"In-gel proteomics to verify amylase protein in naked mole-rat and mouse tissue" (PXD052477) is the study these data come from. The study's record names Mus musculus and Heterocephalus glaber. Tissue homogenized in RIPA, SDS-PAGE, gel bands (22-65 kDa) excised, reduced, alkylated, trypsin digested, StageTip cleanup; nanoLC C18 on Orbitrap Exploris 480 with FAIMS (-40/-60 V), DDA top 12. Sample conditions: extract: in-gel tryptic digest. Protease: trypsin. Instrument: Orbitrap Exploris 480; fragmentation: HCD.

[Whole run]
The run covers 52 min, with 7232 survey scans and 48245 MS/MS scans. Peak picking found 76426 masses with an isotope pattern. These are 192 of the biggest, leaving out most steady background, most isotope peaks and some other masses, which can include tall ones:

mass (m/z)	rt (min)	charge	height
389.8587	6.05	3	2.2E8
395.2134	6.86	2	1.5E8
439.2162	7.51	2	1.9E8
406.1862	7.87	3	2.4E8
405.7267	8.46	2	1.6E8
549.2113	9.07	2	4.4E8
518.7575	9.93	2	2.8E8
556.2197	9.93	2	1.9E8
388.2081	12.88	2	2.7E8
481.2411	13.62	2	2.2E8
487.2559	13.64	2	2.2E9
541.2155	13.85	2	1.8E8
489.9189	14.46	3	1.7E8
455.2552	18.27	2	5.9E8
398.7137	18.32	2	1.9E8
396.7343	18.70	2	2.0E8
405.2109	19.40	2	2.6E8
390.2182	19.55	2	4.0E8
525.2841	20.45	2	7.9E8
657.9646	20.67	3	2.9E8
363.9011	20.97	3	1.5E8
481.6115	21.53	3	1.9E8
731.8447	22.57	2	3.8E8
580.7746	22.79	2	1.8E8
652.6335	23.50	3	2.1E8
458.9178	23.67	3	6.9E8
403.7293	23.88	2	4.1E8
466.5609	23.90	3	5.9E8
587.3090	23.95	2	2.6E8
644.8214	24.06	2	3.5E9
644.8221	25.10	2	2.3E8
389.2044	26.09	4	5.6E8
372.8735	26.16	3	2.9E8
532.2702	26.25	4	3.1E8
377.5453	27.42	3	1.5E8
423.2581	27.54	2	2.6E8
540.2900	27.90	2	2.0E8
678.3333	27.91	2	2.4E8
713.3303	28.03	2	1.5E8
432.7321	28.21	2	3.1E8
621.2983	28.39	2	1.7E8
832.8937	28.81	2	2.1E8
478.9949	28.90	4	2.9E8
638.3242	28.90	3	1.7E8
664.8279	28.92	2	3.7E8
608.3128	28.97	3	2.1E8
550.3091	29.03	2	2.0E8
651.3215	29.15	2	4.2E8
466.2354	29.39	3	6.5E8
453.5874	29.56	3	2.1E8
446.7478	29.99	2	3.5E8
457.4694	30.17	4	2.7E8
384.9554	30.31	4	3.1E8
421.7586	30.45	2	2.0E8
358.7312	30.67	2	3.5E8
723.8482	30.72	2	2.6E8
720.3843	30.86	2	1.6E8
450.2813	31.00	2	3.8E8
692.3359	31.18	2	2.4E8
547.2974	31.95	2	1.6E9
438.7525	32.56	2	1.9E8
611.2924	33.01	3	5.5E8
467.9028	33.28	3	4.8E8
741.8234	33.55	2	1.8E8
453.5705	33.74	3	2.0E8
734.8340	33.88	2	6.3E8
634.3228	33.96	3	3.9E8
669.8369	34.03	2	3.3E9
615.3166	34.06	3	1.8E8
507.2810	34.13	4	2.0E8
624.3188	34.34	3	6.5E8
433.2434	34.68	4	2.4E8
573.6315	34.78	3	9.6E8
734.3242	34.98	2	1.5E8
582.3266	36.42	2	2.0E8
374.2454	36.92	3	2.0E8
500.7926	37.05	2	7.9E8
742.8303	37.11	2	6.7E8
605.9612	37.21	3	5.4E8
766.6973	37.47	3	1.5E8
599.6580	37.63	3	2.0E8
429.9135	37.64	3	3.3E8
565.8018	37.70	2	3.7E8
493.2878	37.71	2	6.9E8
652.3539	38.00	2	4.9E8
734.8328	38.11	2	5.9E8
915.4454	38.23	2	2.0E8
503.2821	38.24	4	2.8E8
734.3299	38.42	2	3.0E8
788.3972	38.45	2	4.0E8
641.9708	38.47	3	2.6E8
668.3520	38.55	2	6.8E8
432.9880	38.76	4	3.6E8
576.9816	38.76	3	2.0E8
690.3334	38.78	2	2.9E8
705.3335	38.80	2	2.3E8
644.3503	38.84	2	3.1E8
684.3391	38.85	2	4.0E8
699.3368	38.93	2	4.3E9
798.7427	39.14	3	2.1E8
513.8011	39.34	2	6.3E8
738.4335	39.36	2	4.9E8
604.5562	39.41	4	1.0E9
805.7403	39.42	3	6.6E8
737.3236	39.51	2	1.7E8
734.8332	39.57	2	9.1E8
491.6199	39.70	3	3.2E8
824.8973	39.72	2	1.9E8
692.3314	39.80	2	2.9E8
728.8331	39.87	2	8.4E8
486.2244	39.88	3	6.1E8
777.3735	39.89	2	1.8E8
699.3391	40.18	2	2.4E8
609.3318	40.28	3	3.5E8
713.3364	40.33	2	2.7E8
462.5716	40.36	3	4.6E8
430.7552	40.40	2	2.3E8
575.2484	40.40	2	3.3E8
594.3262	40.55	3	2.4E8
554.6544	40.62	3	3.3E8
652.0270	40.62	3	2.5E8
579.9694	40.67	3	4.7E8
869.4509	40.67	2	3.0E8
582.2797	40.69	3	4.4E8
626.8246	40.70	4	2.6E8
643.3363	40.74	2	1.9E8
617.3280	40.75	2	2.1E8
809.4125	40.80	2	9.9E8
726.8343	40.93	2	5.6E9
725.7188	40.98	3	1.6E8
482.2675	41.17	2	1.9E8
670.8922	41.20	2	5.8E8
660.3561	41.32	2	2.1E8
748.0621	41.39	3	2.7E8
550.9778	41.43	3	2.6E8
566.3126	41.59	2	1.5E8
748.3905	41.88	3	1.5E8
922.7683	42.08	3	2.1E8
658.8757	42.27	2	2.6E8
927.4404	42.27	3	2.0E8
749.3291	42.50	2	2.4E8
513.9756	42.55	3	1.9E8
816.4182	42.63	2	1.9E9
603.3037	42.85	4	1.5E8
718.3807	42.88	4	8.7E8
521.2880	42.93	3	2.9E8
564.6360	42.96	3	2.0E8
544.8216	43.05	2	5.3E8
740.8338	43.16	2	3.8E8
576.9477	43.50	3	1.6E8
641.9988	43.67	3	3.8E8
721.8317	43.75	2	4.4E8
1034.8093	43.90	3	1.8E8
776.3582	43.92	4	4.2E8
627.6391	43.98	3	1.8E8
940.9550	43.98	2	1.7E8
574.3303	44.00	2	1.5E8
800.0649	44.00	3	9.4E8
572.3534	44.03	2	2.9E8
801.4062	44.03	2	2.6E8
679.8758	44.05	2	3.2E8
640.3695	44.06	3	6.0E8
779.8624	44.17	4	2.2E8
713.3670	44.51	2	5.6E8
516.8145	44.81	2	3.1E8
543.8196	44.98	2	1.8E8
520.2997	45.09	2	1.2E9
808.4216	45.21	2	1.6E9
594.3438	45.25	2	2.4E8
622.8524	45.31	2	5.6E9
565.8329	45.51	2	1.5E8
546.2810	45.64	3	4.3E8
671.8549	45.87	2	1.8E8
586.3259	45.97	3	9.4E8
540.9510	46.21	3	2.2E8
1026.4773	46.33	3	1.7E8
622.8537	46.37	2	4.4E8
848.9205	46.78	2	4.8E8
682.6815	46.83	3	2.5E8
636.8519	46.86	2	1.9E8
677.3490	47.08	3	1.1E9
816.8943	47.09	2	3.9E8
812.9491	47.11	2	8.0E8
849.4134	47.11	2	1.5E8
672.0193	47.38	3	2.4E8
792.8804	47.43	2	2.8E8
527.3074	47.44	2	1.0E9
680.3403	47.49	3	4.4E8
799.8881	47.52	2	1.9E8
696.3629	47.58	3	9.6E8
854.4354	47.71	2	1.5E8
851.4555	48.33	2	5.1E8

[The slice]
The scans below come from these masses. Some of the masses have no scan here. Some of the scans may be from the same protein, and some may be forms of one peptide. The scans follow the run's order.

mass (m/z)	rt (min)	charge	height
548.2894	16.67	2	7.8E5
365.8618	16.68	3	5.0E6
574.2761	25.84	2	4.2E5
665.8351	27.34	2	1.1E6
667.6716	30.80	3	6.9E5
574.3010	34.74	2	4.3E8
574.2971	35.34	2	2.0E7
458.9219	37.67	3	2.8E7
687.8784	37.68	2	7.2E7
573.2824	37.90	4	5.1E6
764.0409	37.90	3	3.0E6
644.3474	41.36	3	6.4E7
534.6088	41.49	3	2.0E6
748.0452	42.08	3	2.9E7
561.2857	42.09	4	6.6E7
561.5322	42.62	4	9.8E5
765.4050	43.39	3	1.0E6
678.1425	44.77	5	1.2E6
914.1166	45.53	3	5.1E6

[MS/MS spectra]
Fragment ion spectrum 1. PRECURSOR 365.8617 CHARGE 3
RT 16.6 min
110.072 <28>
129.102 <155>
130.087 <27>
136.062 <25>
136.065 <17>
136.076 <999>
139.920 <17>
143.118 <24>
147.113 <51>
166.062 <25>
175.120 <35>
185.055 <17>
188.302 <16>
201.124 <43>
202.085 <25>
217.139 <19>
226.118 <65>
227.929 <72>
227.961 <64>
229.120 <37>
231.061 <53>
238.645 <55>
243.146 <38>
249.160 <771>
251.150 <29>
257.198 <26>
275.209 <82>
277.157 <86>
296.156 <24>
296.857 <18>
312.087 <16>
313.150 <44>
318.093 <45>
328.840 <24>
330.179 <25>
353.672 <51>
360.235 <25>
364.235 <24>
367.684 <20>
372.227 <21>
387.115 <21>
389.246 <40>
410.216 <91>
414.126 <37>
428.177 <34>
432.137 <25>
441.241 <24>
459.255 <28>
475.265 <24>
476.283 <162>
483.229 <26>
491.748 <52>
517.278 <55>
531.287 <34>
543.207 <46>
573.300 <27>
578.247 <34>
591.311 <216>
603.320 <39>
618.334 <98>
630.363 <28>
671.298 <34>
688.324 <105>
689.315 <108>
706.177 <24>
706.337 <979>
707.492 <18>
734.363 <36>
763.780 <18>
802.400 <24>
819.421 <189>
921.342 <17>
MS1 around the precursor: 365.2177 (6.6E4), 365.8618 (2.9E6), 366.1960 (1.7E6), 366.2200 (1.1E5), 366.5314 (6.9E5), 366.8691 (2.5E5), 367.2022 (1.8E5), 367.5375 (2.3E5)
Peak annotations:
147.113,y1 +K
275.209,y2 +K
389.246,y3 +N
476.283,y4 +S
238.645,y4²⁺
591.311,y5 +D
296.156,y5²⁺
706.337,y6 +D
353.672,y6²⁺
819.421,y7 +I
410.216,y7²⁺
491.748,y8²⁺ +Y
277.157,b2 +IY
129.102,y1-H2O
130.087,y1-NH3
257.198,y2-H2O
459.255,y4-NH3
573.300,y5-H2O
688.324,y6-H2O
802.400,y7-NH3
483.229,y8-NH3²⁺
372.227,b3-H2O
689.315,b6-H2O
249.160,a2
201.124,ID-CO internal
202.085,SN internal
229.120,ID internal
231.061,DD internal
243.146,NK internal
318.093,DDS internal
330.179,SNK internal
432.137,DDSN internal
136.076,Y immonium
Putative peptide: IYIDDSNKK, secure
Source protein: Phosphatidylinositol 5-phosphate 4-kinase type-2 alpha (Pip4k2a, A0AAX6PWA9, Heterocephalus glaber)

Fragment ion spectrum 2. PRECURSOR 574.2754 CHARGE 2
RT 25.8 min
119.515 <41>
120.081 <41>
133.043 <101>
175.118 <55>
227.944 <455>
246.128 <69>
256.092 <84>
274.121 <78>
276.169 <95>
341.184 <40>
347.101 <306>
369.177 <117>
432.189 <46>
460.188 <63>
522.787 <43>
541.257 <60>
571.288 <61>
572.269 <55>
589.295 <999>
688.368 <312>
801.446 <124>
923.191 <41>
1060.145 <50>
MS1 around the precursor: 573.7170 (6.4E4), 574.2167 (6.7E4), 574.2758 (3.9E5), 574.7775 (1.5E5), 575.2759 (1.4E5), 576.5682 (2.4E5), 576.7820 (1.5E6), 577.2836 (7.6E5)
Peak annotations:
175.118,y1 +R
276.169,y2 +T
589.295,y5 +PSE
688.368,y6 +V
801.446,y7 +L
347.101,b3 +ADC(cam)
460.188,b4 +L
571.288,y5-H2O
572.269,y5-NH3
432.189,a4
246.128,C(cam)L-CO internal
274.121,C(cam)L internal
133.043,C(cam) immonium
Putative peptide: ADC(cam)LVPSETR, secure
Source protein: Septin (Sept5, A0AAX6P3T9, Heterocephalus glaber)

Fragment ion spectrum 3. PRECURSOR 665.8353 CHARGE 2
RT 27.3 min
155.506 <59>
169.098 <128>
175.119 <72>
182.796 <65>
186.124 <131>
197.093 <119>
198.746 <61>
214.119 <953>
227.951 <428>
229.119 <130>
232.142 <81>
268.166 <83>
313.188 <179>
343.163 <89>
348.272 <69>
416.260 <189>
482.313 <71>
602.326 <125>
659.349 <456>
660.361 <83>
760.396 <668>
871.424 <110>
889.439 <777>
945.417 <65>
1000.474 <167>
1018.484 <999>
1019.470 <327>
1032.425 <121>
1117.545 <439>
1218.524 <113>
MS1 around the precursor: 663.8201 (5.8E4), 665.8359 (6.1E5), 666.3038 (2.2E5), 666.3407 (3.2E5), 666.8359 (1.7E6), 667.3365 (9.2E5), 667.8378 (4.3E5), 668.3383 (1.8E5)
Peak annotations:
175.119,y1 +R
232.142,y2 +G
416.260,y4 +AL
602.326,y6 +GE
659.349,y7 +G
760.396,y8 +T
889.439,y9 +E
1018.484,y10 +E
1117.545,y11 +V
214.119,b2 +VN
313.188,b3 +V
871.424,y9-H2O
1000.474,y10-H2O
197.093,b2-NH3
186.124,a2
229.119,VE internal
343.163,NVE internal
Putative peptide: VNVEETGGEALGR, secure
Source protein: Hemoglobin subunit beta (LOC101696428, A0A0A7HRP5, Heterocephalus glaber) (or a close relative)

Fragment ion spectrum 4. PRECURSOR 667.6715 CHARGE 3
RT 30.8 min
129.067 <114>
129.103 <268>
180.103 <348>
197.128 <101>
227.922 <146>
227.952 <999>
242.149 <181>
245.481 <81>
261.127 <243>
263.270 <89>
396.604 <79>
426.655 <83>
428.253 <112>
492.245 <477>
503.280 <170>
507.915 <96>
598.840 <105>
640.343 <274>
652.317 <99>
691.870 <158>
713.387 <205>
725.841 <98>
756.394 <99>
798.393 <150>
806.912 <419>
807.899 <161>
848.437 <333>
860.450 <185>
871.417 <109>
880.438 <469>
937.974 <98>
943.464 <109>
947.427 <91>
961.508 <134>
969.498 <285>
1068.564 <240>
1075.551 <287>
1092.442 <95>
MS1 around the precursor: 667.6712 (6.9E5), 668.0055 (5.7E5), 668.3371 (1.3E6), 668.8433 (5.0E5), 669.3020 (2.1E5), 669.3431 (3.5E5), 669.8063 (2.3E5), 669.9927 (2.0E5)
Peak annotations:
503.280,y4
640.343,y5 +H
969.498,y8 +SEL
1068.564,y9 +V
598.840,y10²⁺ +K
691.870,y12²⁺ +AD
756.394,y13²⁺ +E
806.912,y14²⁺ +T
880.438,y15²⁺ +M(ox)
129.067,b2 +GA
242.149,b3 +I
129.103,y1-H2O
798.393,y14-NH3²⁺
848.437,y15-CH4SO²⁺
871.417,y15-H2O²⁺
Putative peptide: GAIM(ox)TEADKVSELHQEVK, secure
Source protein: Protein kinase C and casein kinase substrate in neurons protein 1 (Pacsin1, A0AAX6P9P7, Heterocephalus glaber)

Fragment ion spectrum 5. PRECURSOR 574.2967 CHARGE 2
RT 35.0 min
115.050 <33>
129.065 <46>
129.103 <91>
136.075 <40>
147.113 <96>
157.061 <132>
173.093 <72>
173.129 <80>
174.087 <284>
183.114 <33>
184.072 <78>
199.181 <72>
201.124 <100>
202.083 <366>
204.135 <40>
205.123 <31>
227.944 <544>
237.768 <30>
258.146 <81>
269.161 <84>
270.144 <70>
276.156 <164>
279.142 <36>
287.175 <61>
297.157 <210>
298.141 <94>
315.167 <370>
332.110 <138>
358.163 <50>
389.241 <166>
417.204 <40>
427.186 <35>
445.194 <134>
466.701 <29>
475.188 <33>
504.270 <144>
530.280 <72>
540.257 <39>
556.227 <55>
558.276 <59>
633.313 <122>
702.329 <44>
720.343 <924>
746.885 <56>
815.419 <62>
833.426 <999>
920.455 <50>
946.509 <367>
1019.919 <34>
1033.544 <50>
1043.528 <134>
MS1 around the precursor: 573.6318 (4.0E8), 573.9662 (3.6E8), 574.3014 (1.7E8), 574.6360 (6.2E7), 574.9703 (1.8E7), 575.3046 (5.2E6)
Peak annotations:
147.113,y1 +K
276.156,y2 +E
389.241,y3 +L
504.270,y4 +D
633.313,y5 +E
720.343,y6 +S
833.426,y7 +L
946.509,y8 +L
1033.544,y9 +S
202.083,b2 +NS
315.167,b3 +L
129.103,y1-H2O
258.146,y2-H2O
702.329,y6-H2O
815.419,y7-H2O
184.072,b2-H2O
297.157,b3-H2O
298.141,b3-NH3
174.087,a2
287.175,a3
173.129,SL-CO internal
183.114,SL-H2O internal
201.124,SL internal
332.110,SED internal
358.163,EDL internal
445.194,LSED internal
Putative peptide: NSLLSEDLEK, secure
Source protein: Protein kinase C and casein kinase substrate in neurons protein 1 (Pacsin1, A0AAX6P9P7, Heterocephalus glaber)

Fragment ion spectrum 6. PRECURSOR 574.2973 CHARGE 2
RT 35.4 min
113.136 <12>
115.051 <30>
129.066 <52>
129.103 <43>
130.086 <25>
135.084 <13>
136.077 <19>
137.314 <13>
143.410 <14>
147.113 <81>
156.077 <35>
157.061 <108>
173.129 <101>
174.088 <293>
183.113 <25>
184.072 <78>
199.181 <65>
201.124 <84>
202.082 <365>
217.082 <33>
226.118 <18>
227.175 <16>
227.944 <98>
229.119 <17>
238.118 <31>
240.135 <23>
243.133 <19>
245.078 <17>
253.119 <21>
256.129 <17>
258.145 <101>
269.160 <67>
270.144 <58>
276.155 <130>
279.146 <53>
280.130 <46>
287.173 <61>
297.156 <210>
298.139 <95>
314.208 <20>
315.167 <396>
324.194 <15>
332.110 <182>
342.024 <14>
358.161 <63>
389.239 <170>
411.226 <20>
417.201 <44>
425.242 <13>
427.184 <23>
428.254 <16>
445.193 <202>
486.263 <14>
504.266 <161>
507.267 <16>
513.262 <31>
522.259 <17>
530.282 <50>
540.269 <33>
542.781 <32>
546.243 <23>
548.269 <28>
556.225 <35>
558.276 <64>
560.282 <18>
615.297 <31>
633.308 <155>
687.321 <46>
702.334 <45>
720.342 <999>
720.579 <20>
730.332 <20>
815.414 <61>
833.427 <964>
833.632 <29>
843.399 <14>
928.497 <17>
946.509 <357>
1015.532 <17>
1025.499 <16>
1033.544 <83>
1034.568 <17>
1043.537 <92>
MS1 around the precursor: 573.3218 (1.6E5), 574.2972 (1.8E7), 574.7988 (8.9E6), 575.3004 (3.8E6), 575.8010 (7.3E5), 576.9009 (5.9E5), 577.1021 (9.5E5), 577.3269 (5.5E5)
Same precursor as scan 5 and at about the same time. Shared peaks include scan 5's y2, y3, y4, y5, y6, y7, y8 and y9.
Peak annotations:
147.113,y1 +K
276.155,y2 +E
389.239,y3 +L
504.266,y4 +D
633.308,y5 +E
720.342,y6 +S
833.427,y7 +L
946.509,y8 +L
1033.544,y9 +S
202.082,b2 +NS
315.167,b3 +L
428.254,b4 +L
129.103,y1-H2O
130.086,y1-NH3
258.145,y2-H2O
615.297,y5-H2O
702.334,y6-H2O
815.414,y7-H2O
928.497,y8-H2O
1015.532,y9-H2O
184.072,b2-H2O
297.156,b3-H2O
298.139,b3-NH3
411.226,b4-NH3
174.088,a2
287.173,a3
173.129,SL-CO internal
183.113,SL-H2O internal
199.181,LL-CO internal
201.124,SL internal
217.082,SE internal
227.175,LL internal
229.119,DL internal
243.133,LE internal
245.078,ED internal
314.208,SLL internal
332.110,SED internal
358.161,EDL internal
445.193,LSED internal
Putative peptide: NSLLSEDLEK, secure
Source protein: Protein kinase C and casein kinase substrate in neurons protein 1 (Pacsin1, A0AAX6P9P7, Heterocephalus glaber)

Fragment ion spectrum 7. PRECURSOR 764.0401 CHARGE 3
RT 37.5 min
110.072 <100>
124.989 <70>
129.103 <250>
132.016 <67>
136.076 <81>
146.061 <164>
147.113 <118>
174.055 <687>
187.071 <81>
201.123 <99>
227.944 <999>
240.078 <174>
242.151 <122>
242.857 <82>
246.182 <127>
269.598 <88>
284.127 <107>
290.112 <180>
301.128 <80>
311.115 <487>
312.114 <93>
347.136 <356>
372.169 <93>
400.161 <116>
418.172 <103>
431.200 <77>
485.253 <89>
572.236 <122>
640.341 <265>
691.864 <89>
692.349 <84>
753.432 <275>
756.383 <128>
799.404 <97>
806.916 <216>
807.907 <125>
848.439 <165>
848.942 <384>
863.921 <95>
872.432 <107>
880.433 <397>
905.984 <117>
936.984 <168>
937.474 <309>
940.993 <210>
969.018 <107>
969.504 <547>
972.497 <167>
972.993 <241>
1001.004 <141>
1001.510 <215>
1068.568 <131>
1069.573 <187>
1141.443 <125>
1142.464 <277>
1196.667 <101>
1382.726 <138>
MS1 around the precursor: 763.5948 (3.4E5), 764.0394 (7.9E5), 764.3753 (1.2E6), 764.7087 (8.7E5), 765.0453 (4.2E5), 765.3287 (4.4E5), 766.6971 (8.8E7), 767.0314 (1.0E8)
Compared with scan 4, the neutral mass is about 289.11 Da heavier. Shared peaks include that scan's y5, y8, y9, y12²⁺, y13²⁺, y14²⁺ and y15²⁺. Moved by the same mass: that scan's b2 to 418.172 (b4 here).
Peak annotations:
147.113,y1 +K
246.182,y2 +V
640.341,y5 +HQE
753.432,y6 +L
969.504,y8 +SE
485.253,y8²⁺
1068.568,y9 +V
1196.667,y10 +K
1382.726,y12 +AD
691.864,y12²⁺
756.383,y13²⁺ +E
806.916,y14²⁺ +T
880.433,y15²⁺ +M(ox)
936.984,y16²⁺ +I
972.497,y17²⁺ +A
1001.004,y18²⁺ +G
290.112,b2 +AW(diox)
347.136,b3 +G
418.172,b4 +A
129.103,y1-H2O
848.439,y15-CH4SO²⁺
400.161,b4-H2O
242.151,GAI internal
110.072,H immonium
972.993,y17²⁺ M+1
1001.510,y18²⁺ M+1
Putative peptide: AW(diox)GAIM(ox)TEADKVSELHQEVK, probable
Source protein: Protein kinase C and casein kinase substrate in neurons protein 1 (Pacsin1, A0AAX6P9P7, Heterocephalus glaber)

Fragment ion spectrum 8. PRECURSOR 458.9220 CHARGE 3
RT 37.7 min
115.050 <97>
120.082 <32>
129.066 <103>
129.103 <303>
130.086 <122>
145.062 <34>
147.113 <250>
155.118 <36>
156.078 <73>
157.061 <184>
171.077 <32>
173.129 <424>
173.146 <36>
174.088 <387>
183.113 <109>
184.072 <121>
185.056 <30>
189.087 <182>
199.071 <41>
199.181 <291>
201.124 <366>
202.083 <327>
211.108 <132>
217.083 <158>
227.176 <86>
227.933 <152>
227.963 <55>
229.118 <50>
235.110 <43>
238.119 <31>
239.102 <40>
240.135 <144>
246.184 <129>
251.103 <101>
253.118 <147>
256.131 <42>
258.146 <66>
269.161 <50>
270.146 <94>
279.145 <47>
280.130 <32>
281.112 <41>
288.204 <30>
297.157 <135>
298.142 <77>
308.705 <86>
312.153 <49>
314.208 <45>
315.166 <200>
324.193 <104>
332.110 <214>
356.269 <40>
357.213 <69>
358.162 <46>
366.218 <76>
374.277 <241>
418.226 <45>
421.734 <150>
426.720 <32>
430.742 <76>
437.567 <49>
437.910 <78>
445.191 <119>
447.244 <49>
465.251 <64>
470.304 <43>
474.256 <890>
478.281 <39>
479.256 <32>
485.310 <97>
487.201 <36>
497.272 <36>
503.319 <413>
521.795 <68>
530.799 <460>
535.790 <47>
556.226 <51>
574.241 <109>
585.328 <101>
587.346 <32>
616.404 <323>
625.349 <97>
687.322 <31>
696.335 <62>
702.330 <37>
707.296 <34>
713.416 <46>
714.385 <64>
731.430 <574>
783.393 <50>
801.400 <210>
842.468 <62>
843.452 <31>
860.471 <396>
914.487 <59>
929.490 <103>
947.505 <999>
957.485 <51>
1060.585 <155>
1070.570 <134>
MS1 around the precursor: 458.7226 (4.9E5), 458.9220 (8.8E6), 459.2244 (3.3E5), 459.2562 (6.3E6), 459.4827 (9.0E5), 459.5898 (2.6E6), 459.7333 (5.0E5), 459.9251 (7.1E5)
Against scan 6, this peptide measures about 227.16 Da heavier. Recurring here: that scan's b2, b3 and y1. Shifted by that mass: that scan's y2 to 503.319 (y4 here), y3 to 616.404 (y5 here), y4 to 731.430 (y6 here), y5 to 860.471 (y7 here), y6 to 947.505 (y8 here).
Peak annotations:
147.113,y1 +K
246.184,y2 +V
374.277,y3 +K
503.319,y4 +E
616.404,y5 +L
308.705,y5²⁺
731.430,y6 +D
366.218,y6²⁺
860.471,y7 +E
430.742,y7²⁺
947.505,y8 +S
474.256,y8²⁺
1060.585,y9 +L
530.799,y9²⁺
587.346,y10²⁺ +L
202.083,b2 +NS
315.166,b3 +L
129.103,y1-H2O
130.086,y1-NH3
356.269,y3-H2O
485.310,y4-H2O
713.416,y6-H2O
357.213,y6-H2O²⁺
842.468,y7-H2O
843.452,y7-NH3
421.734,y7-H2O²⁺
929.490,y8-H2O
465.251,y8-H2O²⁺
521.795,y9-H2O²⁺
184.072,b2-H2O
185.056,b2-NH3
297.157,b3-H2O
298.142,b3-NH3
497.272,b5-H2O
174.088,a2
173.129,SL-CO internal
183.113,SL-H2O internal
189.087,SE-CO internal
199.071,SE-H2O internal
199.181,LL-CO internal
201.124,SL internal
217.083,SE internal
227.176,LL internal
229.118,DL internal
240.135,EK-H2O internal
258.146,EK internal
314.208,SLL internal
332.110,SED internal
358.162,EDL internal
445.191,LSED internal
487.201,EDLE internal
Putative peptide: NSLLSEDLEKVK, secure
Source protein: Protein kinase C and casein kinase substrate in neurons protein 1 (Pacsin1, A0AAX6P9P7, Heterocephalus glaber)

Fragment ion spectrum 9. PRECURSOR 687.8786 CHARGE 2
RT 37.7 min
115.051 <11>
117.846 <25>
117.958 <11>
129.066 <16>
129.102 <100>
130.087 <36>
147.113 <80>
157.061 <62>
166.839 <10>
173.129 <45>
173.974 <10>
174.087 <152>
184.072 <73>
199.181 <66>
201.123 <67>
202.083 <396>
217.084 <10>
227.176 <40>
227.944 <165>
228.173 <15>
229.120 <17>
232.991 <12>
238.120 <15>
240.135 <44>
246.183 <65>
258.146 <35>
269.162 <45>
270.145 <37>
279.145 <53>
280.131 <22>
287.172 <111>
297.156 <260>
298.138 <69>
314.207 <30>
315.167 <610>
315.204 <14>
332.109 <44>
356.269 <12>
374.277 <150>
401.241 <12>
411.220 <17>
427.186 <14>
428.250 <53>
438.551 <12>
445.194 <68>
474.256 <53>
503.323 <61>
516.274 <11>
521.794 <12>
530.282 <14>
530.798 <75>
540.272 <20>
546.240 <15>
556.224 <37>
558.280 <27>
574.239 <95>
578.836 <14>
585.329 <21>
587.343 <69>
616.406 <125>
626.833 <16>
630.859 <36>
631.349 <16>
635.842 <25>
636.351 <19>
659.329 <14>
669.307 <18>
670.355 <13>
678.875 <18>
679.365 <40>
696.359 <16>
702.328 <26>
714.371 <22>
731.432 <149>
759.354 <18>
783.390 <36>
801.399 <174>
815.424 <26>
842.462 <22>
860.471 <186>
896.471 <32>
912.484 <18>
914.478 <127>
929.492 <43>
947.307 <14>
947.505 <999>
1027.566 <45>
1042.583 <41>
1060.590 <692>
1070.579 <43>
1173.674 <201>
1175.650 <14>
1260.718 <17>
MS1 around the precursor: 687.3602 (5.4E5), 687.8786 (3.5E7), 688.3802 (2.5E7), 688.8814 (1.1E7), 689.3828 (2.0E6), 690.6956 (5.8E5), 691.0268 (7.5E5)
Same neutral mass as scan 8, in a different charge state and at about the same time. Shared peaks include that scan's y5, y6, y7, y8, y8²⁺, y9, y9²⁺ and y10²⁺.
Peak annotations:
147.113,y1 +K
246.183,y2 +V
374.277,y3 +K
503.323,y4 +E
616.406,y5 +L
731.432,y6 +D
860.471,y7 +E
947.505,y8 +S
474.256,y8²⁺
1060.590,y9 +L
530.798,y9²⁺
1173.674,y10 +L
587.343,y10²⁺
1260.718,y11 +S
630.859,y11²⁺
202.083,b2 +NS
315.167,b3 +L
428.250,b4 +L
759.354,b7 +SED
129.102,y1-H2O
130.087,y1-NH3
228.173,y2-H2O
356.269,y3-H2O
842.462,y7-H2O
929.492,y8-H2O
1042.583,y9-H2O
521.794,y9-H2O²⁺
184.072,b2-H2O
297.156,b3-H2O
298.138,b3-NH3
174.087,a2
287.172,a3
678.875,p-H2O²⁺
679.365,p-NH3²⁺
173.129,SL-CO internal
199.181,LL-CO internal
201.123,SL internal
217.084,SE internal
227.176,LL internal
229.120,DL internal
240.135,EK-H2O internal
258.146,EK internal
314.207,SLL internal
332.109,SED internal
401.241,SLLS internal
445.194,LSED internal
Putative peptide: NSLLSEDLEKVK, secure
Source protein: Protein kinase C and casein kinase substrate in neurons protein 1 (Pacsin1, A0AAX6P9P7, Heterocephalus glaber)

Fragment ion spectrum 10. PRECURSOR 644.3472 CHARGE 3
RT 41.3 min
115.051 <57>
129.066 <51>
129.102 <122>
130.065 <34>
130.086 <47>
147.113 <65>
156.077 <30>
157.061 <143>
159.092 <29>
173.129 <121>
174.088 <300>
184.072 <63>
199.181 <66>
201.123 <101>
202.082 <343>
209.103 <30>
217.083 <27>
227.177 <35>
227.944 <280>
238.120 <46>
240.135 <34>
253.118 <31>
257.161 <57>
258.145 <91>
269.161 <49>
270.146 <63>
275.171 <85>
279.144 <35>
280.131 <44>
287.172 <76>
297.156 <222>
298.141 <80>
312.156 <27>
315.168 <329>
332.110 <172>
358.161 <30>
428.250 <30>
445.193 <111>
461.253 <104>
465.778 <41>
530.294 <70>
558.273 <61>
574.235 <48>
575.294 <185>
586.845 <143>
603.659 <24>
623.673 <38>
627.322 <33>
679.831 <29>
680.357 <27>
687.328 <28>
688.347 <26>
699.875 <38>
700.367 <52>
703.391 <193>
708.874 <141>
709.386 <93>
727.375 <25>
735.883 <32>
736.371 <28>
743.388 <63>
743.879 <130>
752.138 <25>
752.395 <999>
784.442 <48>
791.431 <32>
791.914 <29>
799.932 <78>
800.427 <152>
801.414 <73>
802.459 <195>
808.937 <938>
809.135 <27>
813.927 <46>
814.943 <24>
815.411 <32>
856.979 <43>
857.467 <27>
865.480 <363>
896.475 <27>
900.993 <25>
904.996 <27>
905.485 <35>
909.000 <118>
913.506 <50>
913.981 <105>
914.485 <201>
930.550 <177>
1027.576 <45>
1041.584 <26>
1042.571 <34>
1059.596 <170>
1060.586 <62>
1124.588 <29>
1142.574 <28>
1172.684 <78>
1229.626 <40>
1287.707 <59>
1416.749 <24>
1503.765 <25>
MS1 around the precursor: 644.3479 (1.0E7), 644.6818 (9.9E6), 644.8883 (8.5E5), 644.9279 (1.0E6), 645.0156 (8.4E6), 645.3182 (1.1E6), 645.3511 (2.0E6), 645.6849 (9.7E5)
Relative to scan 8, the neutral mass is about 556.28 Da heavier. The peaks in common include scan 8's b2, b3 and y1. Moved by the same mass, divided by the ion's charge: scan 8's y2 to 802.459 (y6 here), y3 to 930.550 (y7 here), y4 to 1059.596 (y8 here), y5 to 1172.684 (y9 here), y5²⁺ to 586.845 (y9²⁺ here).
Peak annotations:
147.113,y1 +K
275.171,y2 +Q
461.253,y3 +W
575.294,y4 +N
703.391,y5 +K
802.459,y6 +V
930.550,y7 +K
465.778,y7²⁺
1059.596,y8 +E
530.294,y8²⁺
1172.684,y9 +L
586.845,y9²⁺
1287.707,y10 +D
1416.749,y11 +E
708.874,y11²⁺
1503.765,y12 +S
752.395,y12²⁺
808.937,y13²⁺ +L
865.480,y14²⁺ +L
909.000,y15²⁺ +S
202.082,b2 +NS
315.168,b3 +L
428.250,b4 +L
735.883,b13²⁺
129.102,y1-H2O
130.086,y1-NH3
257.161,y2-H2O
258.145,y2-NH3
558.273,y4-NH3
1041.584,y8-H2O
1042.571,y8-NH3
699.875,y11-H2O²⁺
700.367,y11-NH3²⁺
743.388,y12-H2O²⁺
743.879,y12-NH3²⁺
799.932,y13-H2O²⁺
800.427,y13-NH3²⁺
184.072,b2-H2O
297.156,b3-H2O
298.141,b3-NH3
727.375,b13-NH3²⁺
174.088,a2
287.172,a3
173.129,SL-CO internal
199.181,LL-CO internal
201.123,SL internal
217.083,SE internal
227.177,LL internal
332.110,SED internal
358.161,EDL internal
445.193,LSED internal
159.092,W immonium
Putative peptide: NSLLSEDLEKVKNWQK, secure
Source protein: Protein kinase C and casein kinase substrate in neurons protein 1 (Pacsin1, A0AAX6P9P7, Heterocephalus glaber)

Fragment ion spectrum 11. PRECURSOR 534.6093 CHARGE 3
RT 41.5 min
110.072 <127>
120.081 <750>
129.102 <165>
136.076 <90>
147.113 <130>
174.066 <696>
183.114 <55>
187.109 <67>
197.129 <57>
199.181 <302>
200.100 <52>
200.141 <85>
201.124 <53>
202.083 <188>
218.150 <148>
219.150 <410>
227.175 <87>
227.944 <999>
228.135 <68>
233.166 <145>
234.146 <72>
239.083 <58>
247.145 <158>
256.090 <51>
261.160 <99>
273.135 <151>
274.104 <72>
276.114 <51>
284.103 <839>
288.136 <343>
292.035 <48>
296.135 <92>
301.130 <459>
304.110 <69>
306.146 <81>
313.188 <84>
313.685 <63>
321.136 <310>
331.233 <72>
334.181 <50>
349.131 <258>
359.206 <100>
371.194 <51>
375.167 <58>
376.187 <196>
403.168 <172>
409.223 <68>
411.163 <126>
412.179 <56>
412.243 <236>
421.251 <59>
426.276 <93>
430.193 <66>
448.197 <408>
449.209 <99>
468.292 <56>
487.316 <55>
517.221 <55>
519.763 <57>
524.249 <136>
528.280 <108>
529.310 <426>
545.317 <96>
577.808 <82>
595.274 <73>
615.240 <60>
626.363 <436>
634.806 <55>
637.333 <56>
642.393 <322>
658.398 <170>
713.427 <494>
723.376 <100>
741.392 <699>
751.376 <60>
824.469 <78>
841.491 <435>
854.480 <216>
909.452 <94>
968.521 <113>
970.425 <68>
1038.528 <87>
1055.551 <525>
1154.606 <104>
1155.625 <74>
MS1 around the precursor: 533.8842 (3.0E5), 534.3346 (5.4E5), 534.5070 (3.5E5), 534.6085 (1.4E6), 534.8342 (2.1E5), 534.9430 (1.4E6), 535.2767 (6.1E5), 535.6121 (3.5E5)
Peak annotations: none made
Putative peptide: not identified

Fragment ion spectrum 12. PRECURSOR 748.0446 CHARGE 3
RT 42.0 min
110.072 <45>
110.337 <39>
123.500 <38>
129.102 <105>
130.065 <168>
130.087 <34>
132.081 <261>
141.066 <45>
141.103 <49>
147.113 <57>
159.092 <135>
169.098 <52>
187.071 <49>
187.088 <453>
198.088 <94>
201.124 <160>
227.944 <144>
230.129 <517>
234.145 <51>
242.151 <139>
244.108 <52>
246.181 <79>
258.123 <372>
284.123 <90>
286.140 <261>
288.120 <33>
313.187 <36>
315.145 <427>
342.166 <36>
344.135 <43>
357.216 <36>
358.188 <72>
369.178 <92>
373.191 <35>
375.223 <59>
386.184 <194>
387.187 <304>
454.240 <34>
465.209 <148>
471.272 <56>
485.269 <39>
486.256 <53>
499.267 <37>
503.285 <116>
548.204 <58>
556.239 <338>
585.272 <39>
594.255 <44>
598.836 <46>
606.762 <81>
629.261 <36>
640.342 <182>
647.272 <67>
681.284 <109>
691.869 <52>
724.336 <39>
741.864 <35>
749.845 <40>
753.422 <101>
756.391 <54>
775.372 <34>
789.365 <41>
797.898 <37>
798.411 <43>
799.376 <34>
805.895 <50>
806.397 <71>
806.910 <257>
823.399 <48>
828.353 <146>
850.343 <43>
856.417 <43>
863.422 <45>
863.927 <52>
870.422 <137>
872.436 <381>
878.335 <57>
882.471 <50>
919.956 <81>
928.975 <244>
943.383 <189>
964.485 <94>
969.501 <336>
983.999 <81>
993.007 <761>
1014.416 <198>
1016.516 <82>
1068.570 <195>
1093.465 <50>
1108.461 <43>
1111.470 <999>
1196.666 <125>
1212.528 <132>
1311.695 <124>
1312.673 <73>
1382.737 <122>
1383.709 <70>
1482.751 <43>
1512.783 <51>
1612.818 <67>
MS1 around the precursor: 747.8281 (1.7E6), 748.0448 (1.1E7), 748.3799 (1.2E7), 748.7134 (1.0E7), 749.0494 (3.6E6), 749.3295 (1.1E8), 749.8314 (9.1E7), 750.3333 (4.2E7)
Compared with scan 7, the neutral mass is about 47.99 Da lighter. Recurring here: that scan's y6, y8, y9, y10, y12, y12²⁺, y13²⁺ and y14²⁺.
Peak annotations:
147.113,y1 +K
246.181,y2 +V
375.223,y3 +E
503.285,y4 +Q
640.342,y5 +H
753.422,y6 +L
882.471,y7 +E
969.501,y8 +S
1068.570,y9 +V
1196.666,y10 +K
598.836,y10²⁺
1311.695,y11 +D
1382.737,y12 +A
691.869,y12²⁺
756.391,y13²⁺ +E
1612.818,y14 +T
806.910,y14²⁺
872.436,y15²⁺ +M
928.975,y16²⁺ +I
964.485,y17²⁺ +A
993.007,y18²⁺ +G
258.123,b2 +AW
315.145,b3 +G
386.184,b4 +A
499.267,b5 +I
870.422,b16²⁺
129.102,y1-H2O
130.087,y1-NH3
357.216,y3-H2O
485.269,y4-H2O
486.256,y4-NH3
797.898,y14-H2O²⁺
798.411,y14-NH3²⁺
863.422,y15-H2O²⁺
863.927,y15-NH3²⁺
983.999,y18-H2O²⁺
230.129,a2
358.188,a4
471.272,a5
187.071,AD internal
242.151,GAI internal
244.108,WG internal
373.191,GAIM internal
110.072,H immonium
159.092,W immonium
Putative peptide: AWGAIMTEADKVSELHQEVK, secure
Source protein: Protein kinase C and casein kinase substrate in neurons protein 1 (Pacsin1, A0AAX6P9P7, Heterocephalus glaber)

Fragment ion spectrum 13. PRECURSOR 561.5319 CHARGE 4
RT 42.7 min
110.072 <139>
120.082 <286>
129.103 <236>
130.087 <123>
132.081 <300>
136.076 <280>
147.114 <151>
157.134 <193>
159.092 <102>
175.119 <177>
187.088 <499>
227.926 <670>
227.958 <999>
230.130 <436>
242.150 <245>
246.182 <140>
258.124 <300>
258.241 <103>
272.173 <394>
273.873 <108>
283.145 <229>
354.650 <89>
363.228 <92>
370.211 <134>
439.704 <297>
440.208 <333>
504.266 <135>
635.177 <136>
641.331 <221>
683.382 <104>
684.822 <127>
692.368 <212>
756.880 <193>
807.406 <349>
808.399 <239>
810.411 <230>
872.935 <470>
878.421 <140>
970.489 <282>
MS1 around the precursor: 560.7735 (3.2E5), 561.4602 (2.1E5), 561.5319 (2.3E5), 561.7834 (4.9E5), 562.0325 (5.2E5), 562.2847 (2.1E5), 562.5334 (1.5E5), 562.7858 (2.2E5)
Compared with scan 12, the neutral mass is about 0.99 Da heavier. The peaks in common include scan 12's b2, y1 and y2. Shifted by that mass, divided by the ion's charge: that scan's y4 to 504.266, y5 to 641.331, y8 to 970.489, y12²⁺ to 692.368, y13²⁺ to 756.880.
Peak annotations:
147.114,y1 +K
246.182,y2 +V
504.266,y4 +Q(deam)E
641.331,y5 +H
970.489,y8 +SEL
692.368,y12²⁺
756.880,y13²⁺ +E
807.406,y14²⁺ +T
872.935,y15²⁺ +M
258.124,b2 +AW
129.103,y1-H2O
130.087,y1-NH3
230.130,a2
242.150,GAI internal
110.072,H immonium
159.092,W immonium
Putative peptide: AWGAIMTEADKVSELHQ(deam)EVK, probable
Source protein: Protein kinase C and casein kinase substrate in neurons protein 1 (Pacsin1, A0AAX6P9P7, Heterocephalus glaber)

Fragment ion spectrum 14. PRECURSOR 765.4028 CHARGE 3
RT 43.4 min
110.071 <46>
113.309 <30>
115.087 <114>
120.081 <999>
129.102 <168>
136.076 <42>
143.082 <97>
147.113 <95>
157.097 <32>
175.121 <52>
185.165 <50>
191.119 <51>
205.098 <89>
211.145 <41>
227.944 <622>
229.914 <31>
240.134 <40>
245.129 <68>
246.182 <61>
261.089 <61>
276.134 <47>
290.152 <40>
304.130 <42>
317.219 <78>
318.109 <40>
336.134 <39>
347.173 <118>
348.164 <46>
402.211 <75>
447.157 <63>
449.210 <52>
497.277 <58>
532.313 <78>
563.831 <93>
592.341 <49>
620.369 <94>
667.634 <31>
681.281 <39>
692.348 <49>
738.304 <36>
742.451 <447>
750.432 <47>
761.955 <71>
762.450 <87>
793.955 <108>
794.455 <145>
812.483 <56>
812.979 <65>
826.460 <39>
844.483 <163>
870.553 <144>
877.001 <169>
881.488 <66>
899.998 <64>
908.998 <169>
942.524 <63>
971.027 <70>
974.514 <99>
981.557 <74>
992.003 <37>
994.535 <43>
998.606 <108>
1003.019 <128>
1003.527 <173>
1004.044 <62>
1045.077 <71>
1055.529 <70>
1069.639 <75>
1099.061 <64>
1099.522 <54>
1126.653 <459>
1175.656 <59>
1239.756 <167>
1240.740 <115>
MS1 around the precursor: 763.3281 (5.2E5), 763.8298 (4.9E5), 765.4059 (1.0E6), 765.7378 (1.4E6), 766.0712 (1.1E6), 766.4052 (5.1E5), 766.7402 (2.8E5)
Peak annotations:
147.113,y1 +K
246.182,y2 +V
317.219,y3 +A
532.313,y5 +SQ
742.451,y7 +PL
870.553,y8 +K
998.606,y9 +Q
1069.639,y10 +A
1126.653,y11 +G
563.831,y11²⁺
1239.756,y12 +L
620.369,y12²⁺
750.432,y14²⁺ +M(ox)L
793.955,y15²⁺ +S
844.483,y16²⁺ +T
908.998,y17²⁺ +E
974.514,y18²⁺ +M
1003.019,y19²⁺ +G
143.082,b2 +AA
290.152,b3 +F
347.173,b4 +G
129.102,y1-H2O
981.557,y9-NH3
761.955,y15-CH4SO²⁺
812.483,y16-CH4SO²⁺
877.001,y17-CH4SO²⁺
899.998,y17-H2O²⁺
942.524,y18-CH4SO²⁺
971.027,y19-CH4SO²⁺
115.087,a2
205.098,FG internal
211.145,PL internal
261.089,ME internal
276.134,AFG internal
449.210,TSM(ox)L internal
497.277,PLSQA internal
120.081,F immonium
762.450,y15-CH4SO²⁺ M+1
794.455,y15²⁺ M+1
812.979,y16-CH4SO²⁺ M+1
1003.527,y19²⁺ M+1
Putative peptide: AAFGMETSM(ox)LLGAQKPLSQAVK, secure
Source protein: Cholesterol 24-hydroxylase (Cyp46a1, Q9WVK8, Mus musculus)

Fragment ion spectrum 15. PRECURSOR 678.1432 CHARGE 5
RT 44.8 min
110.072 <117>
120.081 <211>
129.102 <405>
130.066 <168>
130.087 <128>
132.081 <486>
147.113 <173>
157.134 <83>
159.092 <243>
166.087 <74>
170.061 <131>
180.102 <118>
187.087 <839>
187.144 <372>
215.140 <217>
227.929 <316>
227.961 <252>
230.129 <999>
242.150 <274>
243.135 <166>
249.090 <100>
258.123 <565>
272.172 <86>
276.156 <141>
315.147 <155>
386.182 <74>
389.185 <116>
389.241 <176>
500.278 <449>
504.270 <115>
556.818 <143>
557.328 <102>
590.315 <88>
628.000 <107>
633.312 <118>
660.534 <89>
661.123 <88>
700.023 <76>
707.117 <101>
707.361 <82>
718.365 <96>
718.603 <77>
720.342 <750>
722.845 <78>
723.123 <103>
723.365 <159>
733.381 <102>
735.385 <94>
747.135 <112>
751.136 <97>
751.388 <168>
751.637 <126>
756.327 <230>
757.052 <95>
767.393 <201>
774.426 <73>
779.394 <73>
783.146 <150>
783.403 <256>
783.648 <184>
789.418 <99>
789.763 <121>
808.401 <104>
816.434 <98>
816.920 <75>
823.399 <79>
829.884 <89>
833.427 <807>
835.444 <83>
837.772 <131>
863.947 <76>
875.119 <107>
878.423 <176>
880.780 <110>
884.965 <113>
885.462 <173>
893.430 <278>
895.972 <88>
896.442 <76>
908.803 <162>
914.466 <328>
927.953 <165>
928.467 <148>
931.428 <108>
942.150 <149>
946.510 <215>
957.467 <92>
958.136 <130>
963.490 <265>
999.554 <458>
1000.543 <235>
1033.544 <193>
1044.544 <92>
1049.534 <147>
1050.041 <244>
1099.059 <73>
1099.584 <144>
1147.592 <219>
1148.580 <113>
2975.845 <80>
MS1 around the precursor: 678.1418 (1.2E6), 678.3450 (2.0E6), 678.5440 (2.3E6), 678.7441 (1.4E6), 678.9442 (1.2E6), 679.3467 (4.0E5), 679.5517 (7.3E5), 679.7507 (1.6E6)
Compared with scan 12, the neutral mass is about 1144.57 Da heavier. Shared peaks include that scan's b2, b3, b4 and y1.
Peak annotations:
147.113,y1 +K
276.156,y2 +E
389.241,y3 +L
504.270,y4 +D
633.312,y5 +E
720.342,y6 +S
833.427,y7 +L
946.510,y8 +L
1033.544,y9 +S
1147.592,y10 +N
816.434,y14²⁺
884.965,y15²⁺ +H
590.315,y15³⁺
628.000,y16³⁺ +L
1049.534,y18²⁺ +SE
700.023,y18³⁺
1099.059,y19²⁺ +V
837.772,y22³⁺ +ADK
880.780,y23³⁺ +E
914.466,y24³⁺ +T
963.490,y25³⁺ +M(ox)
258.123,b2 +AW
315.147,b3 +G
386.182,b4 +A
878.423,b16²⁺
129.102,y1-H2O
130.087,y1-NH3
130.066,y2-NH3²⁺
230.129,a2
242.150,GAI internal
389.185,GAIM(ox) internal
110.072,H immonium
159.092,W immonium
885.462,y15²⁺ M+1
1050.041,y18²⁺ M+1
Putative peptide: AWGAIM(ox)TEADKVSELHQEVKNSLLSEDLEK, secure
Source protein: Protein kinase C and casein kinase substrate in neurons protein 1 (Pacsin1, A0AAX6P9P7, Heterocephalus glaber)

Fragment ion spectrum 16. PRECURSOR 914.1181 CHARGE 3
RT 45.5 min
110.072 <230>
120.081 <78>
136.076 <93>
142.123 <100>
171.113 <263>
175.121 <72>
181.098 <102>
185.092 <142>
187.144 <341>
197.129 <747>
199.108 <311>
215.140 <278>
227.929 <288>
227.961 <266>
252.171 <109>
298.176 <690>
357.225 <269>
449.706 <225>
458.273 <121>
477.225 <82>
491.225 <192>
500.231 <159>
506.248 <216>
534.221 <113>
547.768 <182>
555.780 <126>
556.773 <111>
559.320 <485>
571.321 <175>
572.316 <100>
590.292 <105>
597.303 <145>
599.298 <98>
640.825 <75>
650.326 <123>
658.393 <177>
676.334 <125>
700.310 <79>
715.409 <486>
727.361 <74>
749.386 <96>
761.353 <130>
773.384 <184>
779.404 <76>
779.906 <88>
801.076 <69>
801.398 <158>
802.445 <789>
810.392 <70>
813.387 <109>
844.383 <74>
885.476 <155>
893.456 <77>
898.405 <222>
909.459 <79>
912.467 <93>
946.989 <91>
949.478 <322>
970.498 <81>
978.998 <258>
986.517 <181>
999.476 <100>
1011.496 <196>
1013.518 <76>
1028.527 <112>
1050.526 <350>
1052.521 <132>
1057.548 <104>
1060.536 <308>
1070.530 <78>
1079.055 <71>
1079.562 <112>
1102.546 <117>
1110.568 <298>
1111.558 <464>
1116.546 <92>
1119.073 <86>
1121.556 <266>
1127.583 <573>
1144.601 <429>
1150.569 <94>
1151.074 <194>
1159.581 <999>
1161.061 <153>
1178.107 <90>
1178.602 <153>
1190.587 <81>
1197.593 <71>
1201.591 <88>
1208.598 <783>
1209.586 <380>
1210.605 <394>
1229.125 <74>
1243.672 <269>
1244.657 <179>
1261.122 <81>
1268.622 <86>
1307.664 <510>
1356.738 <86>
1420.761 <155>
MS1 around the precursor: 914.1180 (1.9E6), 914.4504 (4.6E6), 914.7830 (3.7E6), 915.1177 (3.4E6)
Peak annotations: none made
Putative peptide: unknown

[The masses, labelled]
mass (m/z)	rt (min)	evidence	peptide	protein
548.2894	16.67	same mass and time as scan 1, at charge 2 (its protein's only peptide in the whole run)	IYIDDSNKK	Pip4k2a (rests on one peptide)
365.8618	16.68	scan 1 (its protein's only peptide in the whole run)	IYIDDSNKK	Pip4k2a (rests on one peptide)
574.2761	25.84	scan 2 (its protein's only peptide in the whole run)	ADC(cam)LVPSETR	Sept5 (rests on one peptide)
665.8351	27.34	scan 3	VNVEETGGEALGR	Hemoglobin subunit beta (A0A0A7HRP5) (or a close relative)
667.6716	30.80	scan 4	GAIM(ox)TEADKVSELHQEVK	Pacsin1
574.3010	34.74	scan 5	NSLLSEDLEK	Pacsin1
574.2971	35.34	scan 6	NSLLSEDLEK	Pacsin1
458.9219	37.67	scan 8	NSLLSEDLEKVK	Pacsin1
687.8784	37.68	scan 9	NSLLSEDLEKVK	Pacsin1
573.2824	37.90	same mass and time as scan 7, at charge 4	AW(diox)GAIM(ox)TEADKVSELHQEVK	Pacsin1
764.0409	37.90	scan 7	AW(diox)GAIM(ox)TEADKVSELHQEVK	Pacsin1
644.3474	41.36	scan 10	NSLLSEDLEKVKNWQK	Pacsin1
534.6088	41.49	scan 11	unknown	-
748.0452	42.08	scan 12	AWGAIMTEADKVSELHQEVK	Pacsin1
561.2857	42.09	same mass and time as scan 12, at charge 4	AWGAIMTEADKVSELHQEVK	Pacsin1
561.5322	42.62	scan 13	AWGAIMTEADKVSELHQ(deam)EVK	Pacsin1
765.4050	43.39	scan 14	AAFGMETSM(ox)LLGAQKPLSQAVK	Cyp46a1
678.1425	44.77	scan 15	AWGAIM(ox)TEADKVSELHQEVKNSLLSEDLEK	Pacsin1
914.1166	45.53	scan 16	unknown	-

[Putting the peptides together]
- Scans 4, 5, 6, 7, 8, 9, 10, 12, 13 and 15: 6 peptides of Protein kinase C and casein kinase substrate in neurons protein 1 (Pacsin1, A0AAX6P9P7, Heterocephalus glaber). These scans cover residues 83-118 of its 444 residues.